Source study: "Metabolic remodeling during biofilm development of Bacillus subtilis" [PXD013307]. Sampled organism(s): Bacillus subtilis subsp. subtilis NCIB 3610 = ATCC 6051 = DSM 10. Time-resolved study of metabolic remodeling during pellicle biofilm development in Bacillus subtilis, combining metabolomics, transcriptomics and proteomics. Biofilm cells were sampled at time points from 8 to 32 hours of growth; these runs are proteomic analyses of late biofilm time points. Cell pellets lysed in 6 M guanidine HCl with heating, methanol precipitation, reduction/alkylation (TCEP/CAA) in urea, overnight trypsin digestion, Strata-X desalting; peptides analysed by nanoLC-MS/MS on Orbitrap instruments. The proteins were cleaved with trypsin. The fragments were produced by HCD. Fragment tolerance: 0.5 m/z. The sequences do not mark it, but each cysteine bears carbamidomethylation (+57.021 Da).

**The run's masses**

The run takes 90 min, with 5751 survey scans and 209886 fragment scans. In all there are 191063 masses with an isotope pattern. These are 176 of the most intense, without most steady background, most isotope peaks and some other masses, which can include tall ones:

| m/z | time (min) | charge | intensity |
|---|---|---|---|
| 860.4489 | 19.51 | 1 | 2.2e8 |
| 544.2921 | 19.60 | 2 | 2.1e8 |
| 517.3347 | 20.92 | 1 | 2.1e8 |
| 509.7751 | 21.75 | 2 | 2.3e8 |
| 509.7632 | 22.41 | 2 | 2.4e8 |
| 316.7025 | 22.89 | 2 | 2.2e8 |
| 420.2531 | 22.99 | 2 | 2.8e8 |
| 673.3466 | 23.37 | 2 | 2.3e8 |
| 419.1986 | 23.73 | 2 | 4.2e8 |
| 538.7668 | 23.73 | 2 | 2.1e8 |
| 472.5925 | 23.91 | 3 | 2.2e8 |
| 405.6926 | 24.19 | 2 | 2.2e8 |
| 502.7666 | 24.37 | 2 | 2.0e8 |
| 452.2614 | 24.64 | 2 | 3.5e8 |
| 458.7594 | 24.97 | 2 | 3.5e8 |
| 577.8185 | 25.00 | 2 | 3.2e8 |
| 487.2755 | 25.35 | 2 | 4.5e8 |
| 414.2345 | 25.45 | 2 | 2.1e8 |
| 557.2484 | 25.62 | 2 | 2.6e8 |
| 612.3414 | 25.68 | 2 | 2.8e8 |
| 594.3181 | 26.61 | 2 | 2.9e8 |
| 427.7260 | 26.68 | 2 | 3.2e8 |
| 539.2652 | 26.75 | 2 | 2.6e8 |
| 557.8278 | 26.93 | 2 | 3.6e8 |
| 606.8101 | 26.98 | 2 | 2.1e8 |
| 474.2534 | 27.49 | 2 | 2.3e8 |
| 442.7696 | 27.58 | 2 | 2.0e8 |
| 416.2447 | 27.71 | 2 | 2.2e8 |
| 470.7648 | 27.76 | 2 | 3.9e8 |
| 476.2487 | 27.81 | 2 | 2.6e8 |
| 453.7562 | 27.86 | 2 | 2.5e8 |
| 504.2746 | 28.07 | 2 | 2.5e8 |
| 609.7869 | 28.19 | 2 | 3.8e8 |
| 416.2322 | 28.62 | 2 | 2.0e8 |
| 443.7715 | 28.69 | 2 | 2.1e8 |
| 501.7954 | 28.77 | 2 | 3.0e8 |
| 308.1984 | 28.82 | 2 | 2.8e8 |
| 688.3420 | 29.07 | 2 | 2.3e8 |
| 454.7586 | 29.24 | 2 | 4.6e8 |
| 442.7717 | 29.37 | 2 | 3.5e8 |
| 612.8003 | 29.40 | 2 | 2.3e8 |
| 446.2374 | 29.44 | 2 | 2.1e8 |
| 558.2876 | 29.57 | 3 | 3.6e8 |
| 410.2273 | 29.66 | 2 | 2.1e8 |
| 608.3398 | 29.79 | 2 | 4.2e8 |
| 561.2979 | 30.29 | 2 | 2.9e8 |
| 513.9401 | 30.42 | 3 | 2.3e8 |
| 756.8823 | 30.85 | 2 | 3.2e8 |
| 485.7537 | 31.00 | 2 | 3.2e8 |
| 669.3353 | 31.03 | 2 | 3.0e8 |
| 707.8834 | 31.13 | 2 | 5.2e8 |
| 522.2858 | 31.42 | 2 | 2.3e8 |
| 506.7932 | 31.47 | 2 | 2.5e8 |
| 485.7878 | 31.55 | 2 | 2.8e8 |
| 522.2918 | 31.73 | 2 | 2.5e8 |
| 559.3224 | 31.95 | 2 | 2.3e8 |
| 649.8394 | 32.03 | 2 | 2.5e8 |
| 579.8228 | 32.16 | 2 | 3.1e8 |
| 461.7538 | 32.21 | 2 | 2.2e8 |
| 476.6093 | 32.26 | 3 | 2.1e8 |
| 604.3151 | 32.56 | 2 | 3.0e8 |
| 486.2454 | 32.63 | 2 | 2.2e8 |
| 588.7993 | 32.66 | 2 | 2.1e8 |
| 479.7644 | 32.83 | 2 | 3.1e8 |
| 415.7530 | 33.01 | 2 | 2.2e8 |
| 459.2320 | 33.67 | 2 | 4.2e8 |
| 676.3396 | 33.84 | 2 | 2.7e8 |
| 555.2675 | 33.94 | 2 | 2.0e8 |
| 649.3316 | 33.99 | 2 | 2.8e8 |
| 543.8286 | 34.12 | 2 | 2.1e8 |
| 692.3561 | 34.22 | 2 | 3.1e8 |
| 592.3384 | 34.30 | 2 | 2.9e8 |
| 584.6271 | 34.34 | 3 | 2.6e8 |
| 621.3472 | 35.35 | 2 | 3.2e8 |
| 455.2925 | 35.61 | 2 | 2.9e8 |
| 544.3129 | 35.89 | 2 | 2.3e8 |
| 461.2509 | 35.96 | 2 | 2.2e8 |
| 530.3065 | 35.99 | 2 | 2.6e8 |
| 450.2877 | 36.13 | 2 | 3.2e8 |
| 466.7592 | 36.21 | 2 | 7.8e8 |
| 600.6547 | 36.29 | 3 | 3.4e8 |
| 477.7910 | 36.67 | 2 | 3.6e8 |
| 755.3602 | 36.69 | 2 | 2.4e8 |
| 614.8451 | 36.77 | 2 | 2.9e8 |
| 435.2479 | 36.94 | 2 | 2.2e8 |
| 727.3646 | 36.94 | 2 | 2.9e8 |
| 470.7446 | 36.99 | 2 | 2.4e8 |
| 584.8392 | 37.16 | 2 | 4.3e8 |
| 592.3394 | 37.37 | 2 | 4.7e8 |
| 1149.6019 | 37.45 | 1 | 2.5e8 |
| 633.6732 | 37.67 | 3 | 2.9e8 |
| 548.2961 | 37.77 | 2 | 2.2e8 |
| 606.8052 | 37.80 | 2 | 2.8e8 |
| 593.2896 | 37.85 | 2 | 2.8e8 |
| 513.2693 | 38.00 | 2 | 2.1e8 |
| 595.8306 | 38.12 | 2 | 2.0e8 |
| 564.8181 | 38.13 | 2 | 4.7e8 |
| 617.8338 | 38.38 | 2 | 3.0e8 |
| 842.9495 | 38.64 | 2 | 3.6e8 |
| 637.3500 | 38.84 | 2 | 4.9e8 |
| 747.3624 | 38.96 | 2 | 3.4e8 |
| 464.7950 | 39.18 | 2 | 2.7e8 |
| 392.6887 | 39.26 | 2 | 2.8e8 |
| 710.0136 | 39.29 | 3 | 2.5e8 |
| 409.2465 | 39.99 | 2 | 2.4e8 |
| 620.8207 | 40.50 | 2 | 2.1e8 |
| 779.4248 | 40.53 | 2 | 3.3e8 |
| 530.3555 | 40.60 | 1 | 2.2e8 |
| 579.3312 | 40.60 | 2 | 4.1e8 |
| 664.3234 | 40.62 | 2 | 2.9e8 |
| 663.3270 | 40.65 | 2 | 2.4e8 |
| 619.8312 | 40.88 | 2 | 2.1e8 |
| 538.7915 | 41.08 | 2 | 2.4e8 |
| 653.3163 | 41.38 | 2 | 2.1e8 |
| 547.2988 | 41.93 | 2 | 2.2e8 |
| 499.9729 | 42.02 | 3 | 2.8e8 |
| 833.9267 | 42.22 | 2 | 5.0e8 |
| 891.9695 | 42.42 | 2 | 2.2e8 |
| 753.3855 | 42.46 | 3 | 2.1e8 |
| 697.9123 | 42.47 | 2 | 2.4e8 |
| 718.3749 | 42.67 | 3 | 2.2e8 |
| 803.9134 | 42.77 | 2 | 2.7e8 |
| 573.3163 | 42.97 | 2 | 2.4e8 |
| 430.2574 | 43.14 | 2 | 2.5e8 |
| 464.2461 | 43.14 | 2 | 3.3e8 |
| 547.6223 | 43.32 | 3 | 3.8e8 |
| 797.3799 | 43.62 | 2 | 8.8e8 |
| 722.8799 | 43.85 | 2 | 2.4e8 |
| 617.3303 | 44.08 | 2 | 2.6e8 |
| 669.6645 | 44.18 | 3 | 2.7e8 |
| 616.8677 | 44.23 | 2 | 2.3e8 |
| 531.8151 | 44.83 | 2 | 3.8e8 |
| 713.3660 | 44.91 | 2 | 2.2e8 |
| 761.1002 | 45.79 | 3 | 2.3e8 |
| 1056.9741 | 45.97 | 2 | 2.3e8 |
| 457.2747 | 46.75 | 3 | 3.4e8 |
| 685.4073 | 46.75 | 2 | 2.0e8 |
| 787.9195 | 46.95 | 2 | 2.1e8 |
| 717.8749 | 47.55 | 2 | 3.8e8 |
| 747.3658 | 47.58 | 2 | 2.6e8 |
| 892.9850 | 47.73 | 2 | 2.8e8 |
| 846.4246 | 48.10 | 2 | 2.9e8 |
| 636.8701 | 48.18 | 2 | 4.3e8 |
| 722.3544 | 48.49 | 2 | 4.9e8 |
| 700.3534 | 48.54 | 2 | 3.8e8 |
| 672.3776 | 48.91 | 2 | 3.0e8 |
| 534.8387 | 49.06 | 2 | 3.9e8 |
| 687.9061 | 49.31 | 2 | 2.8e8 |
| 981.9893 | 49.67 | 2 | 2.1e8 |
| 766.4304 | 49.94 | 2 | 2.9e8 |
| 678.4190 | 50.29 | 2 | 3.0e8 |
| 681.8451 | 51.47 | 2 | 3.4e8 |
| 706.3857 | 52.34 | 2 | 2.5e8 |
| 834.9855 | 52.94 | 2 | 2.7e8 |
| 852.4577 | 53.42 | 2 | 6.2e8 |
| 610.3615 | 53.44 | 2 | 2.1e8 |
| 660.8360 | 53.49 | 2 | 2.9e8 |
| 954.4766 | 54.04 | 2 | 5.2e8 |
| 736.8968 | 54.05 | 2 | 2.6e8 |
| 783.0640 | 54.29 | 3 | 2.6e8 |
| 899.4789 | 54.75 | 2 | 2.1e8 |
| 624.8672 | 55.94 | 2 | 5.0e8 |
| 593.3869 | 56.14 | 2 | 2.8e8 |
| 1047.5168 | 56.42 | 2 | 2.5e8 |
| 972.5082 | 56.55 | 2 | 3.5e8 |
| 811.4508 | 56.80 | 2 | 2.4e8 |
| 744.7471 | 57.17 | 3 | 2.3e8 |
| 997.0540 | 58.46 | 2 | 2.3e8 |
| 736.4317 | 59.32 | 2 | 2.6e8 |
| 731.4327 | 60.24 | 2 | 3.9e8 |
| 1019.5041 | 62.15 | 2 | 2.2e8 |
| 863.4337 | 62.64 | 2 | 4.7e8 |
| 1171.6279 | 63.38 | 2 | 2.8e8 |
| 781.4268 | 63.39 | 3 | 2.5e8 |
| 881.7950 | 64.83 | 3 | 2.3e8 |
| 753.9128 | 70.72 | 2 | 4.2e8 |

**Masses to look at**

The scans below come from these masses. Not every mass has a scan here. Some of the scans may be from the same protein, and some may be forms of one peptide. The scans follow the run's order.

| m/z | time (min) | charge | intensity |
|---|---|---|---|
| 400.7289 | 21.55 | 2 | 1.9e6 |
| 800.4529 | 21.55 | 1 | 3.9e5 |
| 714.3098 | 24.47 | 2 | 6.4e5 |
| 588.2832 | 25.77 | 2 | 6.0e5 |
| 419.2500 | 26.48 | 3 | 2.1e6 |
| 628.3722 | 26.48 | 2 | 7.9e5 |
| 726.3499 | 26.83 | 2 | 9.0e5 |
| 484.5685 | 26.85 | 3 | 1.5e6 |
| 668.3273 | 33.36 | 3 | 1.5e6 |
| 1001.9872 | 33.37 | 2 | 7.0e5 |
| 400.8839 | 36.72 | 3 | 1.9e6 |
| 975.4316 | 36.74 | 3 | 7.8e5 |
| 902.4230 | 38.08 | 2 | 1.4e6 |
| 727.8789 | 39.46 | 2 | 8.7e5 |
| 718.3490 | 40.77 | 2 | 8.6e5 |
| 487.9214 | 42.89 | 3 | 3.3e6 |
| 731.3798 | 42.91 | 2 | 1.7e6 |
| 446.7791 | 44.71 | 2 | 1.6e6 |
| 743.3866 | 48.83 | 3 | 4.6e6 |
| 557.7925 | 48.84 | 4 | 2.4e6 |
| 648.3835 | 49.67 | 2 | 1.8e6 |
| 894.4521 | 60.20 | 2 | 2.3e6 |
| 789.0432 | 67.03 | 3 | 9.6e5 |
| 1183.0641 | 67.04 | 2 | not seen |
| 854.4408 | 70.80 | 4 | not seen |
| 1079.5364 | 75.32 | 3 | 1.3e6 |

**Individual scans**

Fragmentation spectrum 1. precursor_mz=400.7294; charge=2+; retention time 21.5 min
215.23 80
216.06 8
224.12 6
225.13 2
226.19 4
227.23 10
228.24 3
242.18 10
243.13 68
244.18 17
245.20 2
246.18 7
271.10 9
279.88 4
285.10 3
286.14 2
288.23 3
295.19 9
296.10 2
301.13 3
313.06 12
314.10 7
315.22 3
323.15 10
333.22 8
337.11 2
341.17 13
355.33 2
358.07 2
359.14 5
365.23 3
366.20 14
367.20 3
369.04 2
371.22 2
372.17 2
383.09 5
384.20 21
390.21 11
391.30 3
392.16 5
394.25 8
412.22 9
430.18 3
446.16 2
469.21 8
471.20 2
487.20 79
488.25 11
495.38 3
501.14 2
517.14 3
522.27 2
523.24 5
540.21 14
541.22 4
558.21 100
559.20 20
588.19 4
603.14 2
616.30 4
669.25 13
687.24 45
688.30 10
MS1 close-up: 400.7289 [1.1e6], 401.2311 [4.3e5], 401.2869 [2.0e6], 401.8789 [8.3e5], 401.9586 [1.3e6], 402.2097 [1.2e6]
Top candidate: LEAPGSVK, 0.99
Protein: Uncharacterized HTH-type transcriptional regulator YezE (yezE, Q7WY76)
Identified fragments: y6 (558.21), a2 (215.23), y5 (487.20), b2 (243.13), y7 (687.24), y6 isotope (559.20), y6-H2O (540.21), y7-H2O (669.25), y4 (390.21), y5 isotope (488.25), y7 isotope (688.30), y5-H2O (469.21), y3 (333.22), y2 (246.18), y4 isotope (391.30), y4-H2O (372.17)

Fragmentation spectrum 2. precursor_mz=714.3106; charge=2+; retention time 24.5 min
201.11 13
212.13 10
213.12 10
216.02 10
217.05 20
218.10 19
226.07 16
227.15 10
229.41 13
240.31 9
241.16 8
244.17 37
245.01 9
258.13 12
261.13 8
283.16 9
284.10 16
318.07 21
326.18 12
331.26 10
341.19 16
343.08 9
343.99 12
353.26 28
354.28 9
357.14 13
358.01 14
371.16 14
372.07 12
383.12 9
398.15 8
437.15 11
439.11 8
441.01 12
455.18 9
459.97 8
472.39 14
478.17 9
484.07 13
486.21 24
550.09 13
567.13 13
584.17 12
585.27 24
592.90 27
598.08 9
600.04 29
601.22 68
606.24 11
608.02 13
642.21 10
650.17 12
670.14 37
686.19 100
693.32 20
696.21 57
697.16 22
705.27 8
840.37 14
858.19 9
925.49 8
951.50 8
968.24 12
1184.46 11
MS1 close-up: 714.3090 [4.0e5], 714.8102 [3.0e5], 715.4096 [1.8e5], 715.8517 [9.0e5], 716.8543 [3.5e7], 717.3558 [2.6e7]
Top candidate: SENEQFSQMEAK, 0.90
Protein: Uncharacterized protein YutG (yutG, O32124)
Identified fragments: y6 (693.32), b2 (217.05), y7 (840.37), y2-NH3 (201.11), y8 (968.24), y5 (606.24), b3 (331.26), y4 (478.17), b4 (459.97), parent-H2O++ (705.27)

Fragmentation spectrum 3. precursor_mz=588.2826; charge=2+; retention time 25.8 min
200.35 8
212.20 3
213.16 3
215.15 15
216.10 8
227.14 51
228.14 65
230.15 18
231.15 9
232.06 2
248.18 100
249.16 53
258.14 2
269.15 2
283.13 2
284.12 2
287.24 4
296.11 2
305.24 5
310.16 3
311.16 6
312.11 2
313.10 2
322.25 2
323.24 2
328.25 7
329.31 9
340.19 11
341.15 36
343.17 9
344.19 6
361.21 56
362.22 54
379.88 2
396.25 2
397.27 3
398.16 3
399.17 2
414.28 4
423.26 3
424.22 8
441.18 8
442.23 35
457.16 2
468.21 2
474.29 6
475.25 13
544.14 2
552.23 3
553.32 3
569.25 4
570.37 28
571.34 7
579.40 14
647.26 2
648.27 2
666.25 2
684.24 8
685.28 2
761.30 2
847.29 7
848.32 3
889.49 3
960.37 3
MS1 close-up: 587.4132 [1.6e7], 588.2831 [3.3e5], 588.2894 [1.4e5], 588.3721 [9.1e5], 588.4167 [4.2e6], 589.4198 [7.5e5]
Top candidate: QSLYDTYGTK, 0.99
Protein: Uncharacterized HTH-type transcriptional regulator YezE (yezE, Q7WY76)
Identified fragments: y2 (248.18), y2-H2O (230.15), parent-H2O++ (579.40), b4-NH3 (475.25), b3 (329.31), y7++ (424.22), y6 (684.24), y7 (847.29), b3-H2O (311.16), b4-H2O (474.29), y3 (305.24), y3-H2O (287.24), y5 (569.25), y7 isotope (848.32), y8 (960.37), y5-NH3 (552.23), y6-H2O (666.25), y4 (468.21), y6 isotope (685.28)

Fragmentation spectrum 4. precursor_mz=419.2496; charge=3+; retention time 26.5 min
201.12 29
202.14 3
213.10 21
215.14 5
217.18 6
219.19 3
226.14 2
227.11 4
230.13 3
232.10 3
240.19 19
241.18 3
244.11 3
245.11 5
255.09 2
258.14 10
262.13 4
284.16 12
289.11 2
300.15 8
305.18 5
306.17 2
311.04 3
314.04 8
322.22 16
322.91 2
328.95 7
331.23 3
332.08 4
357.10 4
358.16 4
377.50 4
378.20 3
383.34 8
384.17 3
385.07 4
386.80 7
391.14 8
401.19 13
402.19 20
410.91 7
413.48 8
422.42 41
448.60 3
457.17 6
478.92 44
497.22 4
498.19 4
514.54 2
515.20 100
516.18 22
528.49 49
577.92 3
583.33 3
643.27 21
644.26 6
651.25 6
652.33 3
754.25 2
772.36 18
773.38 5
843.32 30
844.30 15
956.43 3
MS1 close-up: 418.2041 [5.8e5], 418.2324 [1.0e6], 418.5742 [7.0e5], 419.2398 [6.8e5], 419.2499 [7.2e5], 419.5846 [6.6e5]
Top candidate: TVVLAEKPSVGR, 0.99
Protein: DNA topoisomerase 3 (topB, P96583)
Identified fragments: y5 (515.20), y10++ (528.49), y9++ (478.92), y8++ (422.42), y8 (843.32), b2 (201.12), y5 isotope (516.18), y6 (643.27), y7 (772.36), y6++ (322.22), y8 isotope (844.30), y4-NH3 (401.19), y5++ or y7+++ (258.14), b3 (300.15), y7++ (386.80), y6 isotope (644.26), y7 isotope (773.38), y5-H2O (497.22), y2 (232.10), y9 (956.43), y11++ (577.92), y3 (331.23)

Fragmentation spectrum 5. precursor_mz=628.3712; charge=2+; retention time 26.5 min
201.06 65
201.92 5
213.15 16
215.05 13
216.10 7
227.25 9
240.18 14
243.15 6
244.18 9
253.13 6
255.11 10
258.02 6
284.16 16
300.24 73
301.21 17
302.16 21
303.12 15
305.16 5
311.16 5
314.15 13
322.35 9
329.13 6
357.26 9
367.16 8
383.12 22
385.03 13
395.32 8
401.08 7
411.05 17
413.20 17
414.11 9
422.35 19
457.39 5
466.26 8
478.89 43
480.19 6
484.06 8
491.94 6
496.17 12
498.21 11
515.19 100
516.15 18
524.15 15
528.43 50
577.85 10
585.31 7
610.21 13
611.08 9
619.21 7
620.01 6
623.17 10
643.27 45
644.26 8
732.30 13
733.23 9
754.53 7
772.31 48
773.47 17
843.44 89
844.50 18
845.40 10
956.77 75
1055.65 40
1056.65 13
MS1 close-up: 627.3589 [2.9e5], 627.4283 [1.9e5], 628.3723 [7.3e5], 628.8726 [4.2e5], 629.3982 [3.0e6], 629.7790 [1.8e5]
Same neutral mass as scan 4, at another charge and at about the same time. Shared peaks include that scan's y6++, y7, y8, y8++, y9, y9++, y10++ and y11++.
Top candidate: TVVLAEKPSVGR, 0.99
Protein: DNA topoisomerase 3 (topB, P96583)
Identified fragments: y5 (515.19), y8 (843.44), y9 (956.77), b3 (300.24), b2 (201.06), y10++ (528.43), y7 (772.31), y6 (643.27), y9++ (478.89), y10 (1055.65), y8++ (422.35), y8 isotope (844.50), y5 isotope (516.15), y7 isotope (773.47), b4 (413.20), y3-NH3 (314.15), y2-NH3 (215.05), y10 isotope (1056.65), y5-NH3 (498.21), y11++ (577.85), y6++ (322.35), b5 (484.06), b4-H2O (395.32), b5-H2O (466.26), y6 isotope (644.26), y4-NH3 (401.08), y7-H2O (754.53), parent-H2O++ (619.21), a6 (585.31)

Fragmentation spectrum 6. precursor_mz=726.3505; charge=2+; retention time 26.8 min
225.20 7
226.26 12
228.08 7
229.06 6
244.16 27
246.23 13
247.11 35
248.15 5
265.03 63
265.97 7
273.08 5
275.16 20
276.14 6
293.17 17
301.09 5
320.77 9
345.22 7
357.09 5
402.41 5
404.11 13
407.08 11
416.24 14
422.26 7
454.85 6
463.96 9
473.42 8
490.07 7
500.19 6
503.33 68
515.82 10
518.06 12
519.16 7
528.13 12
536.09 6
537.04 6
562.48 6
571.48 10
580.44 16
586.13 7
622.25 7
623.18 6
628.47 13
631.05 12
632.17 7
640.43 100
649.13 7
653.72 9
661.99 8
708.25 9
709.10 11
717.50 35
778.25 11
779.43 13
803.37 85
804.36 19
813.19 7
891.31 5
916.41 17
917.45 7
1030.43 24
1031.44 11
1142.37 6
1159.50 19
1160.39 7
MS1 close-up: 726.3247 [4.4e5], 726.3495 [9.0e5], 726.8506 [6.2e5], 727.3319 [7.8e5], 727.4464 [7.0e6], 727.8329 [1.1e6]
Top candidate: EYENLYHSAVAR, 0.99
Protein: DNA topoisomerase 3 (topB, P96583)
Identified fragments: y6 (640.43), y7 (803.37), y5 (503.33), a2 (265.03), parent-H2O++ (717.50), y9 (1030.43), b2-H2O (275.16), y7 isotope (804.36), y10 (1159.50), y8 (916.41), b2 (293.17), y10++ (580.44), y4 (416.24), y2 (246.23), b3-H2O (404.11), b4-H2O (518.06), y9 isotope (1031.44), y10-H2O++ (571.48), y9++ (515.82), y6++ (320.77), y11++ (661.99), y8 isotope (917.45), y3 (345.22), y10 isotope (1160.39), b3 (422.26), y2-H2O (228.08), b5 (649.13), y6-H2O (622.25), b4 (536.09), y7++ (402.41)

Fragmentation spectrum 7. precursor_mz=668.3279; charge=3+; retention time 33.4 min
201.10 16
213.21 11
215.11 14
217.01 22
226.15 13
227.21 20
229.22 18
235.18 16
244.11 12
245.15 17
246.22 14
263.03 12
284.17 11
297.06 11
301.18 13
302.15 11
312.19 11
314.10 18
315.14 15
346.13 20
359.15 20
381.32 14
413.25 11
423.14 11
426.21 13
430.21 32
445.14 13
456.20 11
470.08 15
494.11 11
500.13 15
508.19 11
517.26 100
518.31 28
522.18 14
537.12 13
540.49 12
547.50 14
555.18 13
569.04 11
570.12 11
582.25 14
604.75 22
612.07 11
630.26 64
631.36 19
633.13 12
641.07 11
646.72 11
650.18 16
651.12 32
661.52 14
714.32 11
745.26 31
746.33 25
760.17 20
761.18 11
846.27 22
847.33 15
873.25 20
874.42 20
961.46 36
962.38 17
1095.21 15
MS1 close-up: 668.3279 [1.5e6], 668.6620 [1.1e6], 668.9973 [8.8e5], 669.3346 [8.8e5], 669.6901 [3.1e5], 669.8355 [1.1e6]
Top candidate: AKDQGELNGEDTDISALAR, 0.99
Protein: Uncharacterized HTH-type transcriptional regulator YezE (yezE, Q7WY76)
Identified fragments: y5 (517.26), y6 (630.26), y9 (961.46), y4 (430.21), y7 (745.26), y5 isotope (518.31), y8 (846.27), y3 (359.15), y9 isotope (962.38), b5 (500.13), y8 isotope (847.33), b10++ (522.18), b3-H2O (297.06), a7 (714.32)

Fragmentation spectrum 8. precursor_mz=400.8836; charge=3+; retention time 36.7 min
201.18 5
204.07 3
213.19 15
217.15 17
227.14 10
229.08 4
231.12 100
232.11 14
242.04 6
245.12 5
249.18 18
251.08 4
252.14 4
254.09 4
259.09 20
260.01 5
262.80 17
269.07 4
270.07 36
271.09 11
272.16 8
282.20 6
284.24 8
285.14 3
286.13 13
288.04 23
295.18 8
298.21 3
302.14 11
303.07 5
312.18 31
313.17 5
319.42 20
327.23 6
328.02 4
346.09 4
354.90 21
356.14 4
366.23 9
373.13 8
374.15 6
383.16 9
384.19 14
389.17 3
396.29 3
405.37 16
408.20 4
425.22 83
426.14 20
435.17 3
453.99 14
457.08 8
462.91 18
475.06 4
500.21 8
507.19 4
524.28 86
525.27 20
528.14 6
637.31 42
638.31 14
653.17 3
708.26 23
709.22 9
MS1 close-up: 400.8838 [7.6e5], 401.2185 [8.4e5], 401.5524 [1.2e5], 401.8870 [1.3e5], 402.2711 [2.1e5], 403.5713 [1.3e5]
Top candidate: EFDTALVLHR, 0.99
Protein: Uncharacterized HTH-type transcriptional regulator YezE (yezE, Q7WY76)
Identified fragments: y4 (524.28), y3 (425.22), y5 (637.31), y2 (312.18), y6 (708.26), y6++ (354.90), b2-H2O (259.09), y4 isotope (525.27), y3 isotope (426.14), y5++ (319.42), y8++ (462.91), a2 (249.18), y4++ (262.80), y7++ (405.37), y3++ or y5+++ (213.19), y5 isotope (638.31), y6 isotope (709.22), y3-NH3 (408.20)

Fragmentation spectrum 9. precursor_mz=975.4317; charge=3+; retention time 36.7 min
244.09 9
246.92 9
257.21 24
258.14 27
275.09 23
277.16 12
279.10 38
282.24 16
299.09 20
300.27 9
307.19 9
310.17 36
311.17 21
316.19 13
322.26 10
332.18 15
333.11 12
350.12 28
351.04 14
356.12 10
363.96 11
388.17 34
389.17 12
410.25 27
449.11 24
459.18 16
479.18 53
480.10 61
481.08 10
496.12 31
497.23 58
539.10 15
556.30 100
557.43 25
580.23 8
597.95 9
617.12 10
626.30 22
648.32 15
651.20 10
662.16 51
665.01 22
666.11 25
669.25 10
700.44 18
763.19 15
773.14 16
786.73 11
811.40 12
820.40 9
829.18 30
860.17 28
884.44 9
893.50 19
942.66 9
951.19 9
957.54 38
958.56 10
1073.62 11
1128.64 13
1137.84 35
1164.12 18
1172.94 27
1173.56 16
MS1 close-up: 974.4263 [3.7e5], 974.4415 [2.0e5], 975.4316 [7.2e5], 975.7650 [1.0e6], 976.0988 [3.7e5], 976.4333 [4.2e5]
Top candidate: AVYDMAEEDDEQEDDRDQTLPALQK, 0.99
Protein: DNA topoisomerase 3 (topB, P96583)
Identified fragments: y5 (556.30), y5++ (279.10), y19++ (1137.84), y3 (388.17), y14++ (829.18), y20++ (1172.94), y5 isotope (557.43), b4 (449.11), y2 (275.09), y15++ (893.50), y12++ (700.44), y4 (459.18), b13++ (763.19), b3-H2O (316.19), b19++ or y19-H2O++ (1128.64), y3 isotope (389.17), y6 (669.25), b6 (651.20), y16++ (951.19), b5 (580.23)

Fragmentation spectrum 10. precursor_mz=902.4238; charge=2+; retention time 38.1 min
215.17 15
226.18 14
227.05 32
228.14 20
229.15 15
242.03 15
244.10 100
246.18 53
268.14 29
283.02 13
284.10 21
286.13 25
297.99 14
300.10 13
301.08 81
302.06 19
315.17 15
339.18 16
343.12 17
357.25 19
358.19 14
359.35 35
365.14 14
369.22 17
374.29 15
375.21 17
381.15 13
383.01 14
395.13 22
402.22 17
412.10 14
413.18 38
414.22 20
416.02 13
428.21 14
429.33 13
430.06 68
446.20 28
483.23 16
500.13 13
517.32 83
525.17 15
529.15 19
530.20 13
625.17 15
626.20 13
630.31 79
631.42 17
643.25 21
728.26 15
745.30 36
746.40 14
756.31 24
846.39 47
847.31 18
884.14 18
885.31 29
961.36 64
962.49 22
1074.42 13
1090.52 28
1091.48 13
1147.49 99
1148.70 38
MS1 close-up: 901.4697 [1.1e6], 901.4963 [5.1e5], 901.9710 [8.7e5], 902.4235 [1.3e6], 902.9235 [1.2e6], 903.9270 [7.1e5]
Relative to scan 7, this peptide measures about 199.13 Da lighter. The peaks in common include that scan's y3, y5, y6, y7, y8 and y9. Shifted by that mass: scan 7's b5 to 301.08 (b3 here).
Top candidate: DQGELNGEDTDISALAR, 0.70; or DQGELNGEDTDIASLAR, 0.30
The order of two neighbouring residues is in doubt.
Protein: Uncharacterized HTH-type transcriptional regulator YezE (yezE, Q7WY76), if the peptide is right
Identified fragments under the best match: b2 (244.10), y11 (1147.49), y5 (517.32), b3 (301.08), y6 (630.31), b4 or y4 (430.06), y9 (961.36), y2 (246.18), y8 (846.39), b4-NH3 or y4-NH3 (413.18), y7 (745.30), y3 (359.35), b2-NH3 (227.05), y10 (1090.52), y9 isotope (962.49), b3-NH3 (284.10), y8 isotope (847.31), a4 (402.22), y7-NH3 (728.26), b5-H2O (525.17), b4-H2O or y4-H2O (412.10), y7 isotope (746.40), y5-NH3 (500.13), y10 isotope (1091.48), b3-H2O (283.02)

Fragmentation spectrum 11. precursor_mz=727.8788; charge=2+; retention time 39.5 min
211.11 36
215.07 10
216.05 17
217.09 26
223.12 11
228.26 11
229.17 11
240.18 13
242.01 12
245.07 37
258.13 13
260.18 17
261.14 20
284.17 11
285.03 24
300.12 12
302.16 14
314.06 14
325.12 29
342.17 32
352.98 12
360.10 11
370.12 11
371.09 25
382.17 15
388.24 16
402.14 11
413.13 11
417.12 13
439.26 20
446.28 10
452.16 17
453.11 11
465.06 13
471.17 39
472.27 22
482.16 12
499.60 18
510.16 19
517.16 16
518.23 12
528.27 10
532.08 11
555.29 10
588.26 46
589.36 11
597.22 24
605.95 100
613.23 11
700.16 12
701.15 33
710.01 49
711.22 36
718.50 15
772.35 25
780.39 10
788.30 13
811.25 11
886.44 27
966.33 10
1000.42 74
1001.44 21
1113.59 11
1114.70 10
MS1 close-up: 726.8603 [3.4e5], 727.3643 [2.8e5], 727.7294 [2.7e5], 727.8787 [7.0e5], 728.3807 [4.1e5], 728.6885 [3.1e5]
Top candidate: DEPINNALAEQLK, 0.99
Protein: DNA topoisomerase 3 (topB, P96583)
Identified fragments: y11++ (605.95), y9 (1000.42), y5 (588.26), b2 (245.07), b3 (342.17), y8 (886.44), a2 (217.09), y7 (772.35), y9 isotope (1001.44), y2 (260.18), y3 (388.24), y4 (517.16), a3 (314.06), y10 (1113.59), y5 isotope (589.36)

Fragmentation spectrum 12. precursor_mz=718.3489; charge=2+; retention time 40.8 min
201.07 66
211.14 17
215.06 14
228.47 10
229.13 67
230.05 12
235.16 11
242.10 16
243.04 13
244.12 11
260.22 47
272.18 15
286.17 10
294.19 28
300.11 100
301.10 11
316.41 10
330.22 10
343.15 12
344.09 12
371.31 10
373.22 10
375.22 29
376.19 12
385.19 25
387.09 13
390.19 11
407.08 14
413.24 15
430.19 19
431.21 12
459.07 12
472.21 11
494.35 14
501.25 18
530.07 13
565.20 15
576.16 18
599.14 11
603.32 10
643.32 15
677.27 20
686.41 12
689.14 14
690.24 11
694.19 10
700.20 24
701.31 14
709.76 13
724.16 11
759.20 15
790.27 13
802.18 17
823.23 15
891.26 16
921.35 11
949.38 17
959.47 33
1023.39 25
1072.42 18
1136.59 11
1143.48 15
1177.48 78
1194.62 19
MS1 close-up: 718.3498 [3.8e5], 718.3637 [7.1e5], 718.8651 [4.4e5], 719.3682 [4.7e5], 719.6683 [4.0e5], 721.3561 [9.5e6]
Top candidate: AAVDGMTLTWQDK, 0.99
Protein: DNA topoisomerase 3 (topB, P96583)
Identified fragments: y10-NH3 (1177.48), y5 (677.27), y10 (1194.62), y4 (576.16), y7 (891.26), b3 (242.10), b8 (759.20), y6 (790.27), y3 (390.19), y3-NH3 (373.22)

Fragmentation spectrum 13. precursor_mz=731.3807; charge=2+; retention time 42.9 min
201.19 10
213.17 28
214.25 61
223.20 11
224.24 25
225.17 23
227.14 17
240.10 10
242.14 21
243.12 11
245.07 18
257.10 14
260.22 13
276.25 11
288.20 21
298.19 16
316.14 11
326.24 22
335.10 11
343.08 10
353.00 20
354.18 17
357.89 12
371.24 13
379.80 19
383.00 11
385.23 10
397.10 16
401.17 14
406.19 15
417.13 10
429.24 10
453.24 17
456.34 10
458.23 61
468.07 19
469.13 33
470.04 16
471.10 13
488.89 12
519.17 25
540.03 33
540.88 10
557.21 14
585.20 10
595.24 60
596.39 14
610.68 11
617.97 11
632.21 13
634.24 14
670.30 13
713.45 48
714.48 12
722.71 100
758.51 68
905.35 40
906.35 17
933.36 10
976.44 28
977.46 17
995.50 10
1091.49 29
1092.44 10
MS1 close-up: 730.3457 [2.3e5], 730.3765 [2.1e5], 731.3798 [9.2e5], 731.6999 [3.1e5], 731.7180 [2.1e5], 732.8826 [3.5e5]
Top candidate: QLEDAFYHGLLR, 0.99
Protein: Uncharacterized HTH-type transcriptional regulator YezE (yezE, Q7WY76)
Identified fragments: parent-H2O++ (722.71), y6 (758.51), y4 (458.23), a2 (214.25), y5 (595.24), y7 (905.35), b5-NH3 (540.03), b4-NH3 (469.13), y9 (1091.49), y8 (976.44), y2 (288.20), b2 (242.14), b3-H2O (353.00), b4-H2O (468.07), y6++ (379.80), y7 isotope (906.35), y7++ (453.24), y8 isotope (977.46), y5 isotope (596.39), y3 (401.17), b5 (557.21), b3 (371.24), y8++ (488.89), y9 isotope (1092.44), b5-NH3 isotope (540.88), a3 (343.08)

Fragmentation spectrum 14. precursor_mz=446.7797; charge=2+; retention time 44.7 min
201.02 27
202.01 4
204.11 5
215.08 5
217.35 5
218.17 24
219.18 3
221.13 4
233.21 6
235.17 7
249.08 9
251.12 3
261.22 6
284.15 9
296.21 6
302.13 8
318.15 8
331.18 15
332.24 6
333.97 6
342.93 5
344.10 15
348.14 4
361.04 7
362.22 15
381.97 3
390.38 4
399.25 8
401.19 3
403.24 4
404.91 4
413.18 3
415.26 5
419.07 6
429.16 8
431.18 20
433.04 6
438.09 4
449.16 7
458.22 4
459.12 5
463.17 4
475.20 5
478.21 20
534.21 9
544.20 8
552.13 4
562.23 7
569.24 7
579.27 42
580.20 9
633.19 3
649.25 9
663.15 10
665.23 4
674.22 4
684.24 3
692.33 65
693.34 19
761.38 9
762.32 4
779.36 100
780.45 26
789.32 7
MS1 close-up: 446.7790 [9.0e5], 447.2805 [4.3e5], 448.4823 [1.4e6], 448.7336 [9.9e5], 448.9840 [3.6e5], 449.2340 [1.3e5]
Top candidate: LSLTFIAK, 0.99
Protein: Uncharacterized HTH-type transcriptional regulator YezE (yezE, Q7WY76)
Identified fragments: y7 (779.36), y6 (692.33), y5 (579.27), b2 (201.02), y7 isotope (780.45), y2 (218.17), y4 (478.21), y6 isotope (693.34), y3 (331.18), a5 (534.21), y5 isotope (580.20), y7-H2O (761.38), b5-H2O (544.20), b3-H2O (296.21), b4 (415.26)

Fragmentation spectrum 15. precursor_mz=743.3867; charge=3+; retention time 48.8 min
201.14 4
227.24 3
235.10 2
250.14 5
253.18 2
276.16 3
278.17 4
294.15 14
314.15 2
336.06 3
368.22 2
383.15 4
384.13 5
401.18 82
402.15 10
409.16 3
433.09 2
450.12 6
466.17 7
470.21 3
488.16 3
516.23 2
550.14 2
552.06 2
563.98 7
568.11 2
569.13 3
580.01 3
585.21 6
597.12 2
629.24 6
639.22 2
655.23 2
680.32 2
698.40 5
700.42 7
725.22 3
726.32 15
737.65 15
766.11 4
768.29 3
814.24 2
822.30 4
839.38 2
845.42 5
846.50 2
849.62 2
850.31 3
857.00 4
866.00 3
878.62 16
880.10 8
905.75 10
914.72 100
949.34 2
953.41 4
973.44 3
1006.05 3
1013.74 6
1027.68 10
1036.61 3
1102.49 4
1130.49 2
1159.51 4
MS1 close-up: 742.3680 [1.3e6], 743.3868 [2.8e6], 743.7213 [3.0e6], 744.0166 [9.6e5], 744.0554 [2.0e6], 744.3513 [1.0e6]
Top candidate: EAIRDIFQEGVNALRDPER, 0.99
Protein: Uncharacterized HTH-type transcriptional regulator YezE (yezE, Q7WY76)
Identified fragments: b16++ (914.72), y3 (401.18), parent-H2O+++ (737.65), b18++ (1027.68), b16-H2O++ or b16-NH3++ (905.75), y3 isotope (402.15), y15++ (880.10), y10++ (563.98), b5 (585.21), b7 (845.42), y3-NH3 (384.13), b6 (698.40), b10 (1159.51), y8-NH3 (953.41), b15++ (857.00), y3-H2O (383.15), b9 (1102.49), y14++ (822.30), b4 (470.21), b8 (973.44), b6-H2O (680.32), y4 (516.23), b3 (314.15), b7 isotope (846.50)

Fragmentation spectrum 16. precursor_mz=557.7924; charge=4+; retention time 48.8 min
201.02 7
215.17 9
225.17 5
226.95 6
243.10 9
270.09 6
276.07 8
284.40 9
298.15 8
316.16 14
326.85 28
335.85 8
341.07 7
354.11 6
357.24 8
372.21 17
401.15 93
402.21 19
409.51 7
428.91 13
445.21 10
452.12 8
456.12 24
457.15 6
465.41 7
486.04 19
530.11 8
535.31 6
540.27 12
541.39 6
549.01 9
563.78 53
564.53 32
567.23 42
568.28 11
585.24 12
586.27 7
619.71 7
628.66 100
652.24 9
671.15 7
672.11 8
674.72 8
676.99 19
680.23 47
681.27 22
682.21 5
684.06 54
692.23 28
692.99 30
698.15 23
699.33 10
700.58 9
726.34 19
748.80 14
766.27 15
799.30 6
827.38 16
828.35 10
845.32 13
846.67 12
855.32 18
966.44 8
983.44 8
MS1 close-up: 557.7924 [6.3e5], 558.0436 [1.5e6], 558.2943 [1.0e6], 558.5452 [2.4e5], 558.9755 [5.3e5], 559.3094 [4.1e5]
Same neutral mass as scan 15, at another charge and at about the same time. Shared peaks include that scan's b5, b6, b7, y3 and y10++.
Top candidate: EAIRDIFQEGVNALRDPER, 0.98
Protein: Uncharacterized HTH-type transcriptional regulator YezE (yezE, Q7WY76)
Identified fragments: y11++ (628.66), y3 (401.15), y10++ (563.78), b6-H2O (680.23), b5-H2O (567.23), y12++ (692.23), b6 (698.15), y3 isotope (402.21), b7-H2O (827.38), y13++ (766.27), b7 (845.32), y7++ (428.91), b5 (585.24), b5-H2O isotope (568.28), b6 isotope (699.33), y18+++ (700.58), b4-H2O (452.12), y5 (672.11), y9+++ (357.24), b2 (201.02), y9++ (535.31)

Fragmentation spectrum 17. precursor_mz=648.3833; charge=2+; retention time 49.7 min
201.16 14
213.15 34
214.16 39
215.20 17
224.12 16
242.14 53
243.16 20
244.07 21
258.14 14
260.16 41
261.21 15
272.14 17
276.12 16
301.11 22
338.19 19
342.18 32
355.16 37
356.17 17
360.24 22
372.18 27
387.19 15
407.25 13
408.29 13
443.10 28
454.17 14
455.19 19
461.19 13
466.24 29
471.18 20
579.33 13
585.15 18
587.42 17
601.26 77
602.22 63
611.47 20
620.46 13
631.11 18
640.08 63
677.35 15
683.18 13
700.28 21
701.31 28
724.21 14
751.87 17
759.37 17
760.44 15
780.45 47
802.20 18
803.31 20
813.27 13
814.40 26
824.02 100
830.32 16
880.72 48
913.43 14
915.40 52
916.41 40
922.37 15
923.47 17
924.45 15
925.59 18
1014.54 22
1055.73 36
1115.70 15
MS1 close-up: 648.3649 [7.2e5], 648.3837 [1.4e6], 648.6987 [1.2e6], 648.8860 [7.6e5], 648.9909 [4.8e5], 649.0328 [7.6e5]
Top candidate: QLLQLVPEDLK, 0.99
Protein: DNA topoisomerase 3 (topB, P96583)
Identified fragments: y5 (601.26), b2 (242.14), y2 (260.16), a2 (214.16), b3 (355.16), b4-NH3 (466.24), y5++ (301.11), y6 (700.28), y8++ (471.18), b3-NH3 (338.19), a4 (455.19), y8-H2O (923.47), b2-H2O (224.12), b6-H2O (677.35), y7++ (407.25), b5-NH3 (579.33)

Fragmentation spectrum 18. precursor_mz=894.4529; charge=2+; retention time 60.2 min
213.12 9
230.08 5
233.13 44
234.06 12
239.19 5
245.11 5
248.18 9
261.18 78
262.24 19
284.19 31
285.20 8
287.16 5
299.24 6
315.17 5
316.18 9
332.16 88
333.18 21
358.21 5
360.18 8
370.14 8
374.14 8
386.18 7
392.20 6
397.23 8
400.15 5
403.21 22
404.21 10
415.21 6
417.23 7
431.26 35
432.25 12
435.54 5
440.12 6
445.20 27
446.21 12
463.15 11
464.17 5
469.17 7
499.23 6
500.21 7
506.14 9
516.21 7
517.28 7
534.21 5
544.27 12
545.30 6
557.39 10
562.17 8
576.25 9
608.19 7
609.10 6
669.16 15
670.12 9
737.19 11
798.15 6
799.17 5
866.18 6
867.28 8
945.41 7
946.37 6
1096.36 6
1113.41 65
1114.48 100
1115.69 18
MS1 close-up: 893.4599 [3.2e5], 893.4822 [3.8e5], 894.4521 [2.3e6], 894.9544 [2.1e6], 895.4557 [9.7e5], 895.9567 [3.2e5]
Top candidate: FLAVLMPAFEYEETK, 0.99
Protein: DNA topoisomerase 3 (topB, P96583)
Identified fragments: b3 (332.16), b2 (261.18), y9 (1113.41), a2 (233.13), b4 (431.26), a4 (403.21), y5 (669.16), b5 (544.27), b4 isotope (432.25), y9++ (557.39), y4 (506.14), y2 (248.18), y3-NH3 (360.18), a5 (516.21), y7 (945.41), y9-NH3 (1096.36), y6 (798.15), y2-H2O (230.08)

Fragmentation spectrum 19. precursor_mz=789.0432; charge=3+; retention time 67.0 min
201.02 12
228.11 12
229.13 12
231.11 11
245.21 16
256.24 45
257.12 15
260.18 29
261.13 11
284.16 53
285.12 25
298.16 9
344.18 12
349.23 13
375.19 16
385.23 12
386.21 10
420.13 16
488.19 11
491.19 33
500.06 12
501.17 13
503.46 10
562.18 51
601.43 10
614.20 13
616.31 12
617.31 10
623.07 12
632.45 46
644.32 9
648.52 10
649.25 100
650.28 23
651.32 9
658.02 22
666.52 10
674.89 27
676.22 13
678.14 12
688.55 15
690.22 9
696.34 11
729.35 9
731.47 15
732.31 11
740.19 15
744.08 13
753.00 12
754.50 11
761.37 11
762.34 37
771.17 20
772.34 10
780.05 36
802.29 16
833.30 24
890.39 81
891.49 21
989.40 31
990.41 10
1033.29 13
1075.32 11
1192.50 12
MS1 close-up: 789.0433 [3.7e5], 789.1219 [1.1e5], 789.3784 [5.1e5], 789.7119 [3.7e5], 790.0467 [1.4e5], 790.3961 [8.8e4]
Top candidate: STGECHTFLDDIVGAISAAASSR, 0.99
Protein: Uncharacterized protein YutG (yutG, O32124)
Identified fragments: y7 (649.25), y10 (890.39), y6 (562.18), b11++ (632.45), y8 (762.34), y5 (491.19), y11 (989.40), y9 (833.30), y7 isotope (650.28), y10 isotope (891.49), b4 (375.19), y4 (420.13), b15++ (802.29), b9 (1033.29), y3 (349.23), y11 isotope (990.41), b13-H2O++ (729.35)

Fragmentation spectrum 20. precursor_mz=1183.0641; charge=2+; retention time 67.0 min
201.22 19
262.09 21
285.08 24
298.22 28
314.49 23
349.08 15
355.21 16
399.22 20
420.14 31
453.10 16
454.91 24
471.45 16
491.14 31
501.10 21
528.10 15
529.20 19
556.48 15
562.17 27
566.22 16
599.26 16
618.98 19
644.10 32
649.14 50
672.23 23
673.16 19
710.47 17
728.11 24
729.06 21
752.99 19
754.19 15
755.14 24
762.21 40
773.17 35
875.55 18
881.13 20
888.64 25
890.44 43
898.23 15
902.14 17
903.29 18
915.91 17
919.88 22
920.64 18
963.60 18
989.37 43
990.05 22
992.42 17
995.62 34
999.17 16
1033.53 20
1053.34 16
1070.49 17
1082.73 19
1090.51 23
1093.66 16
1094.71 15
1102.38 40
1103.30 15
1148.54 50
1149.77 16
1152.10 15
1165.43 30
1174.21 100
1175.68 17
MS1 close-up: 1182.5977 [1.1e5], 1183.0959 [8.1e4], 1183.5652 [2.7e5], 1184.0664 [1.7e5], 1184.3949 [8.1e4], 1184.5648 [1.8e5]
Same neutral mass as scan 19, at another charge and at about the same time. Shared peaks include scan 19's y3, y4, y5, y6, y7, y8, y10 and y11.
Top candidate: STGECHTFLDDIVGAISAAASSR, 0.99
Protein: Uncharacterized protein YutG (yutG, O32124)
Identified fragments: parent-H2O++ (1174.21), b10 (1148.54), y7 (649.14), y10 (890.44), y11 (989.37), y8 (762.21), y12 (1102.38), b7 (773.17), a6 (644.10), y5 (491.14), y4 (420.14), y6 (562.17), b7-H2O (755.14), b6 (672.23), y2 (262.09), b9 (1033.53), y18++ (915.91), b8-H2O (902.14), y12 isotope (1103.30), y3 (349.08)

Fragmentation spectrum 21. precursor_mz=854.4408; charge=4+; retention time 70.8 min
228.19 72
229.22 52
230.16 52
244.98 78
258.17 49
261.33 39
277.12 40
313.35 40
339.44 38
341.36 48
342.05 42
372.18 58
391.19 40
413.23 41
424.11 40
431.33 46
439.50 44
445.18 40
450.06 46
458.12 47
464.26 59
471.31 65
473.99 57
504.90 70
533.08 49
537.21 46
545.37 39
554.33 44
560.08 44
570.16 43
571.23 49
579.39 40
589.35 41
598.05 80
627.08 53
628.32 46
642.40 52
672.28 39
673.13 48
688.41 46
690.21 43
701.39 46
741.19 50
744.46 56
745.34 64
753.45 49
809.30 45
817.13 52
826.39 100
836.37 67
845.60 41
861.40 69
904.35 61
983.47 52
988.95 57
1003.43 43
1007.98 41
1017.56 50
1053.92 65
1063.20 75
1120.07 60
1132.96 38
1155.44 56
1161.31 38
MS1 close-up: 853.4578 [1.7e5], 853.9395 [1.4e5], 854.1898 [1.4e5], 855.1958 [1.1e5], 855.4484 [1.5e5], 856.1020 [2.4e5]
Top candidate: unassigned

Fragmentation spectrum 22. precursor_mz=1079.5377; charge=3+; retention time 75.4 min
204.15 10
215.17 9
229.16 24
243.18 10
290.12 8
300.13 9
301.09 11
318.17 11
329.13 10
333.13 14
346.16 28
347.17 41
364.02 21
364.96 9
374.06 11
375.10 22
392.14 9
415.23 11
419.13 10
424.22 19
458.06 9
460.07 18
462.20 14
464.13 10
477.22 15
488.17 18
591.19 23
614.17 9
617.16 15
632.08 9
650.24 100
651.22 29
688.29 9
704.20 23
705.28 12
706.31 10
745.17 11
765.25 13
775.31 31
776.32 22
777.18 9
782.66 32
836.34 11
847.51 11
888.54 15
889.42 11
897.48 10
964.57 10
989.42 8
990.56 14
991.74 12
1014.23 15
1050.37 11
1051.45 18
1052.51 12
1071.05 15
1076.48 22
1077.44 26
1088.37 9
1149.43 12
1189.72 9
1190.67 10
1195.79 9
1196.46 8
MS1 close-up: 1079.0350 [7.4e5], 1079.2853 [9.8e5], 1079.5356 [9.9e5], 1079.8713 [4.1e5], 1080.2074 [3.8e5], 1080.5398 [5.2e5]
Top candidate: GNGYLEGDQYIVTWALGHLVTLADPEGYGK, 0.90
Protein: DNA topoisomerase 3 (topB, P96583)
Identified fragments: y6 (650.24), y6 isotope (651.22), b3 (229.16), b4-NH3 (375.10), y4 (424.22), b5-NH3 (488.17), y20++ (1071.05), b6-NH3 (617.16), y19++ (1014.23), y7 (765.25), y11 (1149.43), y8 (836.34), y10 (1050.37), y18++ (964.57), y2 (204.15), b4 (392.14)

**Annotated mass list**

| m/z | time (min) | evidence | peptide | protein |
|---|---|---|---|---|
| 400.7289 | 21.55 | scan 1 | LEAPGSVK | yezE |
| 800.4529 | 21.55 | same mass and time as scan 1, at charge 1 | LEAPGSVK | yezE |
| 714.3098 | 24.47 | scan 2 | SENEQFSQMEAK | yutG |
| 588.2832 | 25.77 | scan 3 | QSLYDTYGTK | yezE |
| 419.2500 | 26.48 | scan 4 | TVVLAEKPSVGR | topB |
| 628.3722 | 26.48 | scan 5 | TVVLAEKPSVGR | topB |
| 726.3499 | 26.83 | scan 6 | EYENLYHSAVAR | topB |
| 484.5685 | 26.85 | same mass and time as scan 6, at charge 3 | EYENLYHSAVAR | topB |
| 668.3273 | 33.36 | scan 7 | AKDQGELNGEDTDISALAR | yezE |
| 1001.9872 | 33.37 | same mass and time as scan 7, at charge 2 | AKDQGELNGEDTDISALAR | yezE |
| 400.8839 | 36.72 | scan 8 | EFDTALVLHR | yezE |
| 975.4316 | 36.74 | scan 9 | AVYDMAEEDDEQEDDRDQTLPALQK | topB |
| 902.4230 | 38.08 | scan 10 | DQGELNGEDTDISALAR (uncertain) | yezE, if the peptide is right |
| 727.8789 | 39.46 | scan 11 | DEPINNALAEQLK | topB |
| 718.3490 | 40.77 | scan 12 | AAVDGMTLTWQDK | topB |
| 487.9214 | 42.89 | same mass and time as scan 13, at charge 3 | QLEDAFYHGLLR | yezE |
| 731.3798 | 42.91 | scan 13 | QLEDAFYHGLLR | yezE |
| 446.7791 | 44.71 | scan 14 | LSLTFIAK | yezE |
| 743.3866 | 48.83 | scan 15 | EAIRDIFQEGVNALRDPER | yezE |
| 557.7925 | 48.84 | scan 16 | EAIRDIFQEGVNALRDPER | yezE |
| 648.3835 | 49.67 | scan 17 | QLLQLVPEDLK | topB |
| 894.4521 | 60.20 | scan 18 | FLAVLMPAFEYEETK | topB |
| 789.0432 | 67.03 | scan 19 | STGECHTFLDDIVGAISAAASSR | yutG |
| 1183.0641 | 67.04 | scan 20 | STGECHTFLDDIVGAISAAASSR | yutG |
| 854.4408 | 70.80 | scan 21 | unknown | - |
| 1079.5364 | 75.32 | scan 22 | GNGYLEGDQYIVTWALGHLVTLADPEGYGK | topB |

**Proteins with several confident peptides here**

- Scans 1, 3, 7, 8, 13, 14, 15 and 16: 7 peptides of Uncharacterized HTH-type transcriptional regulator YezE (yezE, Q7WY76). These scans cover residues 6-15, 42-51, 74-100, 130-160 and 167-174 of its 194 residues. Scan 10 may belong here too.
- Scans 2, 19 and 20: 2 peptides of Uncharacterized protein YutG (yutG, O32124). These scans cover residues 2-13 and 135-157 of its 166 residues.
- Scans 4, 5, 6, 9, 11, 12, 17, 18 and 22: 8 peptides of DNA topoisomerase 3 (topB, P96583). These scans cover residues 4-15, 27-56, 152-163, 219-231, 395-409, 433-457, 546-556 and 709-721 of its 727 residues.